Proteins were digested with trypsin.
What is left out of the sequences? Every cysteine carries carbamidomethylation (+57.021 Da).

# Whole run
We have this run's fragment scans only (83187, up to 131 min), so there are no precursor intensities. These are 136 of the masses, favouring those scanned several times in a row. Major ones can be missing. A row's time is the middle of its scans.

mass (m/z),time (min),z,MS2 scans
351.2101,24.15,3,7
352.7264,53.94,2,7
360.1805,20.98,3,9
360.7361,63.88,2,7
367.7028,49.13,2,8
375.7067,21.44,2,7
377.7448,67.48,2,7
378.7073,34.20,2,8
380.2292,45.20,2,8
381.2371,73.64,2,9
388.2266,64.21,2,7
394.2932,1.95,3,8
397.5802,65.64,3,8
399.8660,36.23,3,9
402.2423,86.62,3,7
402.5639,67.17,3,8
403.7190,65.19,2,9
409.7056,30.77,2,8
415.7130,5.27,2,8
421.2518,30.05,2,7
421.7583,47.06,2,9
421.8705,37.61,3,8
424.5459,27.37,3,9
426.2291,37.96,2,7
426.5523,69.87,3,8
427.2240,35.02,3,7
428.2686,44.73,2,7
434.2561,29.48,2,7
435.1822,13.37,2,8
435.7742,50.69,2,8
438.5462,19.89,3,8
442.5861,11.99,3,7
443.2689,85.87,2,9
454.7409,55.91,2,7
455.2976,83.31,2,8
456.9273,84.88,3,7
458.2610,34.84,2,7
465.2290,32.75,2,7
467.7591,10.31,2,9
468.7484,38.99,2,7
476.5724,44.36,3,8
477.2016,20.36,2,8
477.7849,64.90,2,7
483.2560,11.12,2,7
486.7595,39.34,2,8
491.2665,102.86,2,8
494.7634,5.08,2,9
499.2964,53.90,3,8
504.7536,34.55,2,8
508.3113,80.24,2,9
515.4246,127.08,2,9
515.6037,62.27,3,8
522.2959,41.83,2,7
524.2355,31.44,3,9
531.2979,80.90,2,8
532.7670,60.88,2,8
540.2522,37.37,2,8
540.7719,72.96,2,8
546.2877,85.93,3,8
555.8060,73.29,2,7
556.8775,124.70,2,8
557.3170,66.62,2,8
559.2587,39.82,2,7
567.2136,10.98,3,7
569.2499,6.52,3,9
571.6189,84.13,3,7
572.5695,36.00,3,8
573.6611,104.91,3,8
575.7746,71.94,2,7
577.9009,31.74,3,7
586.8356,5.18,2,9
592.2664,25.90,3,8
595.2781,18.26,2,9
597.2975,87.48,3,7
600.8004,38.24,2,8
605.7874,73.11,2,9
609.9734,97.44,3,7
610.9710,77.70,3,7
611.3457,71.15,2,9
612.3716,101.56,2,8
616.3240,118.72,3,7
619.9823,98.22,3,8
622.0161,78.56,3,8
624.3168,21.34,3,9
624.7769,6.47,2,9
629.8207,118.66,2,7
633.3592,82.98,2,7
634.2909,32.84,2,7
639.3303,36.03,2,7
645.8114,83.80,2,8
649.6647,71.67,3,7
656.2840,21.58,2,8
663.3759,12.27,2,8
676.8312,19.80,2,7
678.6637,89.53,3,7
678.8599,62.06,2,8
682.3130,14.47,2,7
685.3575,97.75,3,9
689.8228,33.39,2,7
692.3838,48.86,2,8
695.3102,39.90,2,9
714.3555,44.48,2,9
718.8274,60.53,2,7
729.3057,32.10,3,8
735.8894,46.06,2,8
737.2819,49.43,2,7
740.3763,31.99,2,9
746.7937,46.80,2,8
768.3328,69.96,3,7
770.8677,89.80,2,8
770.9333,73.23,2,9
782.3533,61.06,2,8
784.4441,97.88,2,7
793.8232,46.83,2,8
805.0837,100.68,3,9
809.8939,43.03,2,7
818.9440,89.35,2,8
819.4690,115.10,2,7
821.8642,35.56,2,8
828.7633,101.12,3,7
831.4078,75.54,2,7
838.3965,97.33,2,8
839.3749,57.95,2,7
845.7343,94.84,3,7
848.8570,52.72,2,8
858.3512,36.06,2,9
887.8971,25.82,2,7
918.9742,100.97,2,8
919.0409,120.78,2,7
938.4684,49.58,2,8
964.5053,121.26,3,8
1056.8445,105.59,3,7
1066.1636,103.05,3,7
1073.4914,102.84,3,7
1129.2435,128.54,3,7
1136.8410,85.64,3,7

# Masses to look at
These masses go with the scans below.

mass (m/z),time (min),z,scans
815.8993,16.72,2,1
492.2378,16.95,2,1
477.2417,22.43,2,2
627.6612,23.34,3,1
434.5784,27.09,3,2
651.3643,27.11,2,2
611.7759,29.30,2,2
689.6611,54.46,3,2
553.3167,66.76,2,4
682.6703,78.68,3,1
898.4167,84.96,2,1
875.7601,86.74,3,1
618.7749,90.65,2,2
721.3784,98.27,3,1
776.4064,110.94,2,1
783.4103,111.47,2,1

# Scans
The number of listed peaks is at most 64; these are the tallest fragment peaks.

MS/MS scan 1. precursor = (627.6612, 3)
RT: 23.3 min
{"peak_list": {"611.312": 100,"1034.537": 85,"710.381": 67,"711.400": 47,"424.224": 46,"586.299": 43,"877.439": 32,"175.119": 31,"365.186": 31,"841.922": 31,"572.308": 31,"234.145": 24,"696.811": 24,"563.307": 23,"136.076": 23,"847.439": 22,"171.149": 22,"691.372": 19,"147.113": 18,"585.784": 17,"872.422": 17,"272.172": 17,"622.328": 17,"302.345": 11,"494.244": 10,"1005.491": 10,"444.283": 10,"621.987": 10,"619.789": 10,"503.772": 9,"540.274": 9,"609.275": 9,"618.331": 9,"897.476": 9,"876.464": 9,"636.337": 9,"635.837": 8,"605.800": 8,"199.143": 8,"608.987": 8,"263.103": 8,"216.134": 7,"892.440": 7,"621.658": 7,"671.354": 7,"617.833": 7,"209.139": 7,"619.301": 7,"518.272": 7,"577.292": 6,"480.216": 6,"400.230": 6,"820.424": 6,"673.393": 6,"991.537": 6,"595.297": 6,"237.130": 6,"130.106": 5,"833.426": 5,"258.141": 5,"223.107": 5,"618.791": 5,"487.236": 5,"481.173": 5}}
Fragment annotation: 175.12 is y1, 540.27 is y4, 611.31 is y5, 710.38 is y6, 847.44 is y7, 424.22 is y7²⁺, 585.78 is y10²⁺, 841.92 is y14²⁺, 199.14 is b2, 897.48 is b8, 1034.54 is b9, 586.30 is b10²⁺, 635.84 is b11²⁺, 671.35 is b12²⁺, 577.29 is b10-H2O²⁺, 171.15 is a2, 621.66 is precursor-H2O³⁺, 621.99 is precursor-NH3³⁺, 136.08 is imm Y, 622.33 is precursor-NH3³⁺ M+1, 636.34 is b11²⁺ M+1
Likeliest peptide: VVIQRDEGHHVAYTTR
Probability correct: 99%

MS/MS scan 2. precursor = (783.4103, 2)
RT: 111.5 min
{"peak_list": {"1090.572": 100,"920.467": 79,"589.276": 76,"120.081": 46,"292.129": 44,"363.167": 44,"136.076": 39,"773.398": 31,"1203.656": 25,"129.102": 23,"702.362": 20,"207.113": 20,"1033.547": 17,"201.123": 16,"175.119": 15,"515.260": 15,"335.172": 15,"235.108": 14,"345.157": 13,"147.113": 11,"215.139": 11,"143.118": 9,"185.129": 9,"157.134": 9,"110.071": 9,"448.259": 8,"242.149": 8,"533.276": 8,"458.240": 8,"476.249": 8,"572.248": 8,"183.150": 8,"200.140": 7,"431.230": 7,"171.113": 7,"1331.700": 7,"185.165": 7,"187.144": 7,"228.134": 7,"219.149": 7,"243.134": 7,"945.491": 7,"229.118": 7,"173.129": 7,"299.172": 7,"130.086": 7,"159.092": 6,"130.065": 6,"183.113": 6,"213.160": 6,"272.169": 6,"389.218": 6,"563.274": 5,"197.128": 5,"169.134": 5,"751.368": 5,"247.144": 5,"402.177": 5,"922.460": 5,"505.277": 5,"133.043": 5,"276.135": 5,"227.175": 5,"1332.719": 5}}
Fragment annotation: no assignments
Likeliest peptide: not identified

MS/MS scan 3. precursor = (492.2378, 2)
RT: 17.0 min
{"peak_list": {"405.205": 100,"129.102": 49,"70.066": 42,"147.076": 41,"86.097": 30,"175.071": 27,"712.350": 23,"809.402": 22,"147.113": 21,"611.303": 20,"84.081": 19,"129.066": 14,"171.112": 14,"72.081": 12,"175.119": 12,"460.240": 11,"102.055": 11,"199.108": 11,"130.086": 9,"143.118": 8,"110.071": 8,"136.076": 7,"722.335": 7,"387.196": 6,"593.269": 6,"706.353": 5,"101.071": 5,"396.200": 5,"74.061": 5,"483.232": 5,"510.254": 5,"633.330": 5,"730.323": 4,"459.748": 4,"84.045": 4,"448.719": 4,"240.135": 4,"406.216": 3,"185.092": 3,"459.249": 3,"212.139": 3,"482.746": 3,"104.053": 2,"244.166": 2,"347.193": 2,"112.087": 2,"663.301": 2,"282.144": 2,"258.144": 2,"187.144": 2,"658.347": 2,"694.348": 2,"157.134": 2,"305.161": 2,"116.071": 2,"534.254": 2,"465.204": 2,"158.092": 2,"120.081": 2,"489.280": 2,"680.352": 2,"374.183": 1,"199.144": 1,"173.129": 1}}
Fragment annotation: 147.11 is y1, 347.19 is y3, 510.25 is y4, 611.30 is y5, 712.35 is y6, 809.40 is y7, 405.21 is y7²⁺, 448.72 is y8²⁺, 175.07 is b2, 129.10 is y1-H2O, 130.09 is y1-NH3, 258.14 is y2-H2O, 396.20 is y7-H2O²⁺, 147.08 is a2, 483.23 is precursor-H2O²⁺, 171.11 is internal PT-CO, 185.09 is internal SP, 199.11 is internal PT, 534.25 is internal PTTYA, 663.30 is internal PTTYAE, 70.07 is imm P, 74.06 is imm T, 84.05 is imm E-H2O, 84.08 is imm K-NH3, 102.06 is imm E, 136.08 is imm Y
Likeliest peptide: SSPTTYAEK
Probability correct: 99%

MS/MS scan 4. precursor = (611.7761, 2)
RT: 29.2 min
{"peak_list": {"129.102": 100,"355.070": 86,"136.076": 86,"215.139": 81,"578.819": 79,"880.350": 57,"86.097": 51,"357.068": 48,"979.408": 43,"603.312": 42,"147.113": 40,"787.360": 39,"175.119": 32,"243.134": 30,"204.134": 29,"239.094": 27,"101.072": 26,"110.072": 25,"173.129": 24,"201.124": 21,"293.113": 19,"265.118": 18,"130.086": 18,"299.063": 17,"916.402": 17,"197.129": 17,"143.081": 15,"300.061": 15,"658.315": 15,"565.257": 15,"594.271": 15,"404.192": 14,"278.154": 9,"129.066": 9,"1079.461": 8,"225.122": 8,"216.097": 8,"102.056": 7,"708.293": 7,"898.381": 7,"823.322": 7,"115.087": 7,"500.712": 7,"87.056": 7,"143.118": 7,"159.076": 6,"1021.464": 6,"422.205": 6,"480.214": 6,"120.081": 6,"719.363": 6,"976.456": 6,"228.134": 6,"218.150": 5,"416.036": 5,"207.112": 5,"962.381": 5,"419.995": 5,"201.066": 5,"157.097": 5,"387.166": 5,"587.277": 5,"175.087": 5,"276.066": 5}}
Fragment annotation: 147.11 is y1, 278.15 is y2, 480.21 is y4, 708.29 is y6, 823.32 is y7, 880.35 is y8, 979.41 is y9, 243.13 is b2, 129.10 is y1-H2O, 130.09 is y1-NH3, 962.38 is y9-NH3, 225.12 is b2-H2O, 102.06 is a1, 215.14 is a2, 86.10 is imm L/I, 87.06 is imm N
Likeliest peptide: EIVGDNNSDMK via the M+1 peak
Probability correct: 99%

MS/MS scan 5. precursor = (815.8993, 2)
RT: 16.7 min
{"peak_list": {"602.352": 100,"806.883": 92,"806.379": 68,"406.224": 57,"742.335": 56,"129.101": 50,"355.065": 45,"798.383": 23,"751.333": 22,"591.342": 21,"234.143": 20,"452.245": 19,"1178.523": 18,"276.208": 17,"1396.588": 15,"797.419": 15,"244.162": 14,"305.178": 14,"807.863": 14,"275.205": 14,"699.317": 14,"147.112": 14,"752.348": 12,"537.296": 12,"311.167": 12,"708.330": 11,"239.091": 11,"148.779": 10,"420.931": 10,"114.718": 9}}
Fragment annotation: 147.11 is y1, 234.14 is y2, 452.25 is y4, 752.35 is y7, 1178.52 is b10, 742.34 is b13²⁺, 129.10 is y1-H2O, 806.38 is precursor-H2O²⁺, 806.88 is precursor-NH3²⁺
Likeliest peptide: YRAEETKNGEAFSK via the M+1 peak
Probability correct: 85%

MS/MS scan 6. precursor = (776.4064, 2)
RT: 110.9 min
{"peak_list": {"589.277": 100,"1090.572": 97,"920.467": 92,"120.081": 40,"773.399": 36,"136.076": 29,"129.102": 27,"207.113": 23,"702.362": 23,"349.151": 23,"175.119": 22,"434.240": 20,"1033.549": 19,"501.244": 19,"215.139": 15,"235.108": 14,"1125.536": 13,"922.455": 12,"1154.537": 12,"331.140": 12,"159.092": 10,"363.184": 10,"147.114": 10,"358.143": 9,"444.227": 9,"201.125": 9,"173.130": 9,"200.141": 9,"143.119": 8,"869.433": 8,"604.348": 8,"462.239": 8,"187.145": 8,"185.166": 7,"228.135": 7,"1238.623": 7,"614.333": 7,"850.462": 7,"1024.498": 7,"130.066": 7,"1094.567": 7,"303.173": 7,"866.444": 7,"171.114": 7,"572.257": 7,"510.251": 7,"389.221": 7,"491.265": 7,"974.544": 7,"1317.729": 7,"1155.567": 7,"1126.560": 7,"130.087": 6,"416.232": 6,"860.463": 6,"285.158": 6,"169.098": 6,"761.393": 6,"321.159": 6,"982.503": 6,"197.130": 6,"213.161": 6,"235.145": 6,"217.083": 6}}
Fragment annotation: 175.12 is y1, 363.18 is y3, 589.28 is y5, 702.36 is y6, 773.40 is y7, 920.47 is y8, 235.11 is b2, 572.26 is y5-NH3, 614.33 is b7-H2O, 761.39 is b8-H2O, 207.11 is a2, 358.14 is internal PEM, 389.22 is internal FGAI, 120.08 is imm F
Likeliest peptide: SFGAIGVFAIPEMGR
Probability correct: 99%

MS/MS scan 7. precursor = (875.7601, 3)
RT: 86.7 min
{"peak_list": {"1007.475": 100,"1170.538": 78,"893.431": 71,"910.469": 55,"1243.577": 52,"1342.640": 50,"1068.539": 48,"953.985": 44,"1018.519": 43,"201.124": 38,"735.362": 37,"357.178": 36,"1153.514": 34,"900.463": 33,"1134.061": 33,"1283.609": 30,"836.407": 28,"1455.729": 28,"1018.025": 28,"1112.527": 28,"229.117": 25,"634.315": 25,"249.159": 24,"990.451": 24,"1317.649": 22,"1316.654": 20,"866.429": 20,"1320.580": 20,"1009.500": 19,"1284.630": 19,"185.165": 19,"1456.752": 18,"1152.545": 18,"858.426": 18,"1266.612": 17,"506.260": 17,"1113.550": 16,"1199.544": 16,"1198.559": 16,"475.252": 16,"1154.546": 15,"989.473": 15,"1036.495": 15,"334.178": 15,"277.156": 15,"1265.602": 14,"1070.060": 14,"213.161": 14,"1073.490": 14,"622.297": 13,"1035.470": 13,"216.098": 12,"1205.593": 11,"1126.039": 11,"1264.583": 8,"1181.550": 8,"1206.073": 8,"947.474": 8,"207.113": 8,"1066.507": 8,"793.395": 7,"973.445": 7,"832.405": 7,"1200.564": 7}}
Fragment annotation: no assignments
Likeliest peptide: not identified

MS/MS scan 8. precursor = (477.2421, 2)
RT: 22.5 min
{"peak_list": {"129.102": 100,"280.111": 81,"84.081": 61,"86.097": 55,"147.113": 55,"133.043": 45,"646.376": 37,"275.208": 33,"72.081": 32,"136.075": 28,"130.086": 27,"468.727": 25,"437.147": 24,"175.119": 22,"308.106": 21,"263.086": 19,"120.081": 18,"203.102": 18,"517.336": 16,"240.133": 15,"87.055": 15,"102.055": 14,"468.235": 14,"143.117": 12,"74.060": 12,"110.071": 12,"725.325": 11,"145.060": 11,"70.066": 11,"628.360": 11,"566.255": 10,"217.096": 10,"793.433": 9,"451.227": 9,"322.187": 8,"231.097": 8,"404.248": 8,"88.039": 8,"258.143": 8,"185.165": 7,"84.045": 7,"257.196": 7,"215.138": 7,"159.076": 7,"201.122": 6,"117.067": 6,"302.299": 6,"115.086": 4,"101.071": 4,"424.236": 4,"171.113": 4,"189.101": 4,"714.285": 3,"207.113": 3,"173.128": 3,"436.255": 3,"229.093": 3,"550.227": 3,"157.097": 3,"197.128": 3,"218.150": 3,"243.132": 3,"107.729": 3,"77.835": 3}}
Fragment annotation: 147.11 is y1, 275.21 is y2, 404.25 is y3, 517.34 is y4, 646.38 is y5, 308.11 is b2, 437.15 is b3, 550.23 is b4, 129.10 is y1-H2O, 130.09 is y1-NH3, 257.20 is y2-H2O, 628.36 is y5-H2O, 133.04 is a1, 280.11 is a2, 468.24 is precursor-H2O²⁺, 468.73 is precursor-NH3²⁺, 215.14 is internal EI-CO, 240.13 is internal EK-H2O, 243.13 is internal EI, 258.14 is internal EK, 84.05 is imm E-H2O, 84.08 is imm K-NH3, 86.10 is imm L/I, 102.06 is imm E, 120.08 is imm F
Likeliest peptide: CFEIEKK
Probability correct: 99%

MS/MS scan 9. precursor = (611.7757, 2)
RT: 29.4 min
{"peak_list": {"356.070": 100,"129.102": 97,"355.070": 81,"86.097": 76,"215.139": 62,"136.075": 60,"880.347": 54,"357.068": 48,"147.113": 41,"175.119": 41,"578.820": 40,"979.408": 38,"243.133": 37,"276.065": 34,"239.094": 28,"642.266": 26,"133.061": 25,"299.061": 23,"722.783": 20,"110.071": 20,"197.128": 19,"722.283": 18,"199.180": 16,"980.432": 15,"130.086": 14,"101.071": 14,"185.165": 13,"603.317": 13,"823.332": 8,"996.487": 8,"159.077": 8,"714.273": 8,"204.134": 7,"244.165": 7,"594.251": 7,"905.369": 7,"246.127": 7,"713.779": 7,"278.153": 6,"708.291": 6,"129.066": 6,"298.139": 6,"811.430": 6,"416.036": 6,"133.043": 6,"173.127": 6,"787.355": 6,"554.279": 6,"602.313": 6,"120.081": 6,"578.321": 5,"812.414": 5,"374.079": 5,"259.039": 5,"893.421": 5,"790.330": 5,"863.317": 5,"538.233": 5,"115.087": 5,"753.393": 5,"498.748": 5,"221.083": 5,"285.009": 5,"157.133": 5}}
Fragment annotation: 147.11 is y1, 278.15 is y2, 594.25 is y5, 708.29 is y6, 823.33 is y7, 880.35 is y8, 979.41 is y9, 243.13 is b2, 129.10 is y1-H2O, 130.09 is y1-NH3, 863.32 is y8-NH3, 538.23 is y10-NH3²⁺, 215.14 is a2, 86.10 is imm L/I
Likeliest peptide: EIVGDNNSDMK via the M+1 peak
Probability correct: 99%

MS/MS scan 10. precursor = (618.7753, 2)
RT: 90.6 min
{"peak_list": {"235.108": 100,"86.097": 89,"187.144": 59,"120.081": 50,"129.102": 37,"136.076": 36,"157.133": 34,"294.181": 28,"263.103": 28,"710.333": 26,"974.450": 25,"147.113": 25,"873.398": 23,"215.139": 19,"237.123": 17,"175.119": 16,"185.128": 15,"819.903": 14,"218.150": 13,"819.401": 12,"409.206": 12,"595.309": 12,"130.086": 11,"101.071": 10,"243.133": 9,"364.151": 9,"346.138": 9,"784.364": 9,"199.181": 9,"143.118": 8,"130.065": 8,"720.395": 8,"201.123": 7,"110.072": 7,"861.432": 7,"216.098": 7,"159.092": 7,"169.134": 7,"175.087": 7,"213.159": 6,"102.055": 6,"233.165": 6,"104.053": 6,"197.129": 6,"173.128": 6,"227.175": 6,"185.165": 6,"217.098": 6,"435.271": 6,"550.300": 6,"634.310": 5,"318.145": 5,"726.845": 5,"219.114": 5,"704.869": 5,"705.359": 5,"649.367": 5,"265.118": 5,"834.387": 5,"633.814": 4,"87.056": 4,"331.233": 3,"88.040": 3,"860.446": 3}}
Fragment annotation: 147.11 is y1, 294.18 is y2, 409.21 is y3, 595.31 is y5, 710.33 is y6, 873.40 is y7, 974.45 is y8, 263.10 is b2, 364.15 is b3, 129.10 is y1-H2O, 130.09 is y1-NH3, 346.14 is b3-H2O, 88.04 is a1, 235.11 is a2, 237.12 is internal TY-CO, 265.12 is internal TY, 120.08 is imm F, 136.08 is imm Y
Likeliest peptide: DFTYDSVDFK
Probability correct: 99%

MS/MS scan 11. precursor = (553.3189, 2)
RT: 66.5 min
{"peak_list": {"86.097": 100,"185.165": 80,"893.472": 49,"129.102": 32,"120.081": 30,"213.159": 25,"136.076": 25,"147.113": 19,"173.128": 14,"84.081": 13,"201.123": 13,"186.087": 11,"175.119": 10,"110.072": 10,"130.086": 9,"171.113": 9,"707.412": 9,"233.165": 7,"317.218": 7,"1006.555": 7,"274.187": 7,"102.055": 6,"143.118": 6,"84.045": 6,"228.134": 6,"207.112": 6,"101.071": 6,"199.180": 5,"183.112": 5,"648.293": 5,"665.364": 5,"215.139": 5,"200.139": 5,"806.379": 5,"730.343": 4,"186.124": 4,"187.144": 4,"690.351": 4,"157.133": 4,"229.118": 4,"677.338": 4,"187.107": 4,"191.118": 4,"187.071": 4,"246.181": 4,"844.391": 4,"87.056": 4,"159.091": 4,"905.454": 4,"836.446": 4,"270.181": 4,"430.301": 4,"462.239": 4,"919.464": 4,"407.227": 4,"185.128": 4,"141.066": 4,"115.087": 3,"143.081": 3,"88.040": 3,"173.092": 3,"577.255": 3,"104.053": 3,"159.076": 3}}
Fragment annotation: 147.11 is y1, 246.18 is y2, 317.22 is y3, 430.30 is y4, 707.41 is y6, 836.45 is y7, 893.47 is y8, 1006.56 is y9, 213.16 is b2, 270.18 is b3, 129.10 is y1-H2O, 130.09 is y1-NH3, 185.17 is a2, 143.12 is internal LG-CO, 157.13 is internal LA-CO, 159.08 is internal GE-CO, 171.11 is internal LG, 185.13 is internal LA, 187.07 is internal GE, 200.14 is internal NL-CO, 228.13 is internal NL, 84.05 is imm E-H2O, 84.08 is imm K-NH3, 86.10 is imm L/I, 87.06 is imm N, 102.06 is imm E, 136.08 is imm Y
Likeliest peptide: VLGEYNLAVK
Probability correct: 99%

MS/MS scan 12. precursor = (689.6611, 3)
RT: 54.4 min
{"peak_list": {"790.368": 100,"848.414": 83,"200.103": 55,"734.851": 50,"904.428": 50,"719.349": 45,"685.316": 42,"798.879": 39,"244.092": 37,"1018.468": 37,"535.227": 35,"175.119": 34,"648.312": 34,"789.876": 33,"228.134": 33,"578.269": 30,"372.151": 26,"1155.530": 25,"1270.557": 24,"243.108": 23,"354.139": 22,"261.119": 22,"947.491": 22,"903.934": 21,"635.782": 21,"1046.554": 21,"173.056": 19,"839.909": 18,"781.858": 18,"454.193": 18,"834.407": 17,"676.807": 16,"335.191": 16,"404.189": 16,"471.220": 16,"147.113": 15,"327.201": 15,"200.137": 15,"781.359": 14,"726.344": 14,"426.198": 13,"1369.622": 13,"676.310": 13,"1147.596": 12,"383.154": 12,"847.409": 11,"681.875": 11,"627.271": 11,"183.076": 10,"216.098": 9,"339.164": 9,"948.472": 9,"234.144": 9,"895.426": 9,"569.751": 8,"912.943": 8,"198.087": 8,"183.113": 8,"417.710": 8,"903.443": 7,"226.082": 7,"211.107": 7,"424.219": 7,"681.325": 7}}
Fragment annotation: no assignments
Likeliest peptide: not identified

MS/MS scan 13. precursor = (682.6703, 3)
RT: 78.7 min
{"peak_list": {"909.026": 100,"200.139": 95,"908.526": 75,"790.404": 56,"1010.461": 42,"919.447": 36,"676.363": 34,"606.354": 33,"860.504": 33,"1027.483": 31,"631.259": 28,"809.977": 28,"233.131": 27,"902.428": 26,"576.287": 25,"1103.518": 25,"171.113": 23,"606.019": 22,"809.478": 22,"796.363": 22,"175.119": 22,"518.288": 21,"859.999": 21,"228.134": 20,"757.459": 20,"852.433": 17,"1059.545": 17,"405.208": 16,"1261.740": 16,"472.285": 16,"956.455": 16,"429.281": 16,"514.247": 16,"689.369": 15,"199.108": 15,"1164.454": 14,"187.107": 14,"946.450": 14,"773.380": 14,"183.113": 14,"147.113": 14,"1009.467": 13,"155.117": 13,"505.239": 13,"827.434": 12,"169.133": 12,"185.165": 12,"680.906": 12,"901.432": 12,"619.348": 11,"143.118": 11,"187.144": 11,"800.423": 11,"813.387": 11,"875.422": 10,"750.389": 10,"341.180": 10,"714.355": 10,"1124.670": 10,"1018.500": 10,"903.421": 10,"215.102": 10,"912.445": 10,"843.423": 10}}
Fragment annotation: 175.12 is y1, 405.21 is y3, 518.29 is y4, 619.35 is y5, 676.36 is y6, 790.40 is y7, 919.45 is y8, 813.39 is b7, 912.45 is b8, 1027.48 is b9, 514.25 is b9²⁺, 773.38 is y7-NH3, 901.43 is y8-H2O, 902.43 is y8-NH3, 796.36 is b7-NH3, 1009.47 is b9-H2O, 1010.46 is b9-NH3, 505.24 is b9-H2O²⁺
Likeliest peptide: QGIHVYDVDVENGTLTER via the M+1 peak
Probability correct: 99%

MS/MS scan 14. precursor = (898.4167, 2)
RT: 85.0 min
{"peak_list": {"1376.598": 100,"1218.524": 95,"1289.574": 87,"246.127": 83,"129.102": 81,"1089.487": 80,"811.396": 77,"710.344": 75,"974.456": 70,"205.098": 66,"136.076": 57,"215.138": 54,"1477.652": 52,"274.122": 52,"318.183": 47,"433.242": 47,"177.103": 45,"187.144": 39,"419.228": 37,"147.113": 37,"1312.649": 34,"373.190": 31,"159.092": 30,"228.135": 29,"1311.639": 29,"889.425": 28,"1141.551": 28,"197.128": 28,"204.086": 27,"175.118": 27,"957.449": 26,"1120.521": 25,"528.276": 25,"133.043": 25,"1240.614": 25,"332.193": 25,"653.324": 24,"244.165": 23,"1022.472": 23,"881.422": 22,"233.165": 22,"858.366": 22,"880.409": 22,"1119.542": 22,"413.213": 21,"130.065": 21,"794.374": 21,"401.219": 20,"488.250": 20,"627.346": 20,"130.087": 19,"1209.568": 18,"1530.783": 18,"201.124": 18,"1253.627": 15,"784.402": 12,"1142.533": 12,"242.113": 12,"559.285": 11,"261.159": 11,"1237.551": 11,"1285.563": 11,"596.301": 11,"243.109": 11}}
Fragment annotation: 147.11 is y1, 332.19 is y3, 433.24 is y4, 596.30 is y5, 653.32 is y6, 710.34 is y7, 811.40 is y8, 974.46 is y9, 1089.49 is y10, 1218.52 is y11, 1289.57 is y12, 1376.60 is y13, 1477.65 is y14, 205.10 is b2, 318.18 is b3, 419.23 is b4, 129.10 is y1-H2O, 130.09 is y1-NH3, 794.37 is y8-NH3, 957.45 is y9-NH3, 401.22 is b4-H2O, 488.25 is b5-H2O, 559.29 is b6-H2O, 177.10 is a2, 187.14 is internal LT-CO, 197.13 is internal LT-H2O, 215.14 is internal LT, 233.17 is internal FL-CO, 261.16 is internal FL, 136.08 is imm Y
Likeliest peptide: GFLTSAEDYTGGYTGQK via the M+1 peak
Probability correct: 99%

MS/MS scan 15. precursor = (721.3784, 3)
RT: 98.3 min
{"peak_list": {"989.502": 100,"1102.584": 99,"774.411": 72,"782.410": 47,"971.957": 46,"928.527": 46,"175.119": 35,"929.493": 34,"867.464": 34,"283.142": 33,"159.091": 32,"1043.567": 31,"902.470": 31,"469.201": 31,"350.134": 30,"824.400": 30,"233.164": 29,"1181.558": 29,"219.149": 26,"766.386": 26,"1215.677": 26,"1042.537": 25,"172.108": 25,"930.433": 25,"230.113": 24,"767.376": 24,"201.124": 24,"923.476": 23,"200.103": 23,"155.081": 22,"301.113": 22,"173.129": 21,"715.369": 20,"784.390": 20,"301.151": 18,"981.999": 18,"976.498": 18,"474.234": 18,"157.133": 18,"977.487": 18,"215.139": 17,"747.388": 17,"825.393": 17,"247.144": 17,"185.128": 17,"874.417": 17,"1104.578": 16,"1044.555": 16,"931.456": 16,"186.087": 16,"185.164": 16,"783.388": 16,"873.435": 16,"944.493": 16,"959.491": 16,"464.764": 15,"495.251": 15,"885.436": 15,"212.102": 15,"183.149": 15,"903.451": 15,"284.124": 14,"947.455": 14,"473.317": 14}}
Fragment annotation: 175.12 is y1, 473.32 is y4, 774.41 is y7, 902.47 is y8, 989.50 is y9, 495.25 is y9²⁺, 1102.58 is y10, 1215.68 is y11, 782.41 is y14²⁺, 867.46 is y16²⁺, 200.10 is b2, 301.15 is b3, 784.39 is b8, 947.46 is b9, 885.44 is y8-NH3, 283.14 is b3-H2O, 284.12 is b3-NH3, 469.20 is b5-NH3, 766.39 is b8-H2O, 767.38 is b8-NH3, 930.43 is b9-NH3, 1042.54 is b10-H2O, 172.11 is a2, 715.37 is precursor-H2O³⁺, 157.13 is internal LA-CO, 173.13 is internal LS-CO, 185.13 is internal LA, 186.09 is internal QG, 201.12 is internal LS, 212.10 is internal TQ-H2O, 230.11 is internal TQ
Likeliest peptide: QATQGLANYILSQGEDAVKR
Probability correct: 99%

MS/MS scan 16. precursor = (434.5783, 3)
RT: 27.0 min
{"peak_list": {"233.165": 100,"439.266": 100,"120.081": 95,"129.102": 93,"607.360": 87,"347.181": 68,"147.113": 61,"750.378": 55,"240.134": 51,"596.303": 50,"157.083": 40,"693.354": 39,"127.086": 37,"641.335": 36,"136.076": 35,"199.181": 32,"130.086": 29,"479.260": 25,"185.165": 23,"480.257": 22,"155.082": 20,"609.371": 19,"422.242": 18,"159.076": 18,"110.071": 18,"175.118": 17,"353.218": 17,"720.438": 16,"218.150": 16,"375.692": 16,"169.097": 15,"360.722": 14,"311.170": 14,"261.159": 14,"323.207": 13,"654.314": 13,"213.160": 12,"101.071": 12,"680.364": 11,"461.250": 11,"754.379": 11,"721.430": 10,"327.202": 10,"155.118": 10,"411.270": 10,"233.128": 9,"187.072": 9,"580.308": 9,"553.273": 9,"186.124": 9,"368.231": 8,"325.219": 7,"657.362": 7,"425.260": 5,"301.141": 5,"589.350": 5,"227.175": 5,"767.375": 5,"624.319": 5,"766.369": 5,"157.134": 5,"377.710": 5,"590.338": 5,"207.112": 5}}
Fragment annotation: 147.11 is y1, 218.15 is y2, 596.30 is y5, 693.35 is y6, 347.18 is y6²⁺, 750.38 is y7, 375.69 is y7²⁺, 368.23 is b4, 439.27 is b5, 609.37 is b7, 129.10 is y1-H2O, 130.09 is y1-NH3, 422.24 is b5-NH3, 411.27 is a5, 240.13 is internal APA, 311.17 is internal APAA, 353.22 is internal PAAI, 101.07 is imm Q, 136.08 is imm Y
Likeliest peptide: KAPAAIGPYSQAK
Probability correct: 99%

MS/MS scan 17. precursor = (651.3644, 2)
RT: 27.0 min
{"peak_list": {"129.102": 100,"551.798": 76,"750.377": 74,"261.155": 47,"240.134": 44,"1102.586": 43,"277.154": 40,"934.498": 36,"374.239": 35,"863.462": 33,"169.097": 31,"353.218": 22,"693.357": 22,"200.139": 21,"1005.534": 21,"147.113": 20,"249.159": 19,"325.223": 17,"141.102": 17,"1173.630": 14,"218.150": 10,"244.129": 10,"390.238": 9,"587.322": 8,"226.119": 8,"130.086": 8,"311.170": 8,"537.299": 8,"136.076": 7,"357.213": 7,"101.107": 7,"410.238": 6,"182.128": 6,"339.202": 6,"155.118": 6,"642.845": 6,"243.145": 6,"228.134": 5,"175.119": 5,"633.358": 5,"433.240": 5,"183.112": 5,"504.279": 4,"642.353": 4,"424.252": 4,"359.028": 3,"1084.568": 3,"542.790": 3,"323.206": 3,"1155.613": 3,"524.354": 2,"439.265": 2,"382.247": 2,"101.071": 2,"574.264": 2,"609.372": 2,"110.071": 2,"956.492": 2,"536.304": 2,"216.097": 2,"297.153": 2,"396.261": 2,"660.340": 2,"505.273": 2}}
The same neutral mass as scan 16, at another charge and at about the same time. Shared peaks include scan 16's b5, b7, y1, y2, y6 and y7.
Fragment annotation: 147.11 is y1, 218.15 is y2, 433.24 is y4, 693.36 is y6, 750.38 is y7, 863.46 is y8, 934.50 is y9, 1005.53 is y10, 1102.59 is y11, 551.80 is y11²⁺, 1173.63 is y12, 587.32 is y12²⁺, 200.14 is b2, 439.27 is b5, 609.37 is b7, 1084.57 is b11, 542.79 is b11²⁺, 1155.61 is b12, 129.10 is y1-H2O, 130.09 is y1-NH3, 182.13 is b2-H2O, 183.11 is b2-NH3, 101.11 is a1, 642.35 is precursor-H2O²⁺, 642.85 is precursor-NH3²⁺, 141.10 is internal AP-CO, 169.10 is internal AP, 216.10 is internal SQ, 240.13 is internal APA, 311.17 is internal APAA, 339.20 is internal AIGP, 353.22 is internal PAAI, 410.24 is internal PAAIG, 101.07 is imm Q, 136.08 is imm Y
Likeliest peptide: KAPAAIGPYSQAK
Probability correct: 99%

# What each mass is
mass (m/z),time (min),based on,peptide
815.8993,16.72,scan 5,YRAEETKNGEAFSK via the M+1 peak
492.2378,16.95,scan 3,SSPTTYAEK
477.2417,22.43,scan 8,CFEIEKK
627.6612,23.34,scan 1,VVIQRDEGHHVAYTTR
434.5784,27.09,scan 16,KAPAAIGPYSQAK
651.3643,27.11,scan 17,KAPAAIGPYSQAK
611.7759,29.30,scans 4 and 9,EIVGDNNSDMK via the M+1 peak
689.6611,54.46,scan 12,unknown
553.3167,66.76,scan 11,VLGEYNLAVK
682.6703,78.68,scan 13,QGIHVYDVDVENGTLTER via the M+1 peak
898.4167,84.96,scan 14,GFLTSAEDYTGGYTGQK via the M+1 peak
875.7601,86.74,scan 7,unknown
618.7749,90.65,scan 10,DFTYDSVDFK
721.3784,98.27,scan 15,QATQGLANYILSQGEDAVKR
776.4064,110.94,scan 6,SFGAIGVFAIPEMGR
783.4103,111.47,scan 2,unknown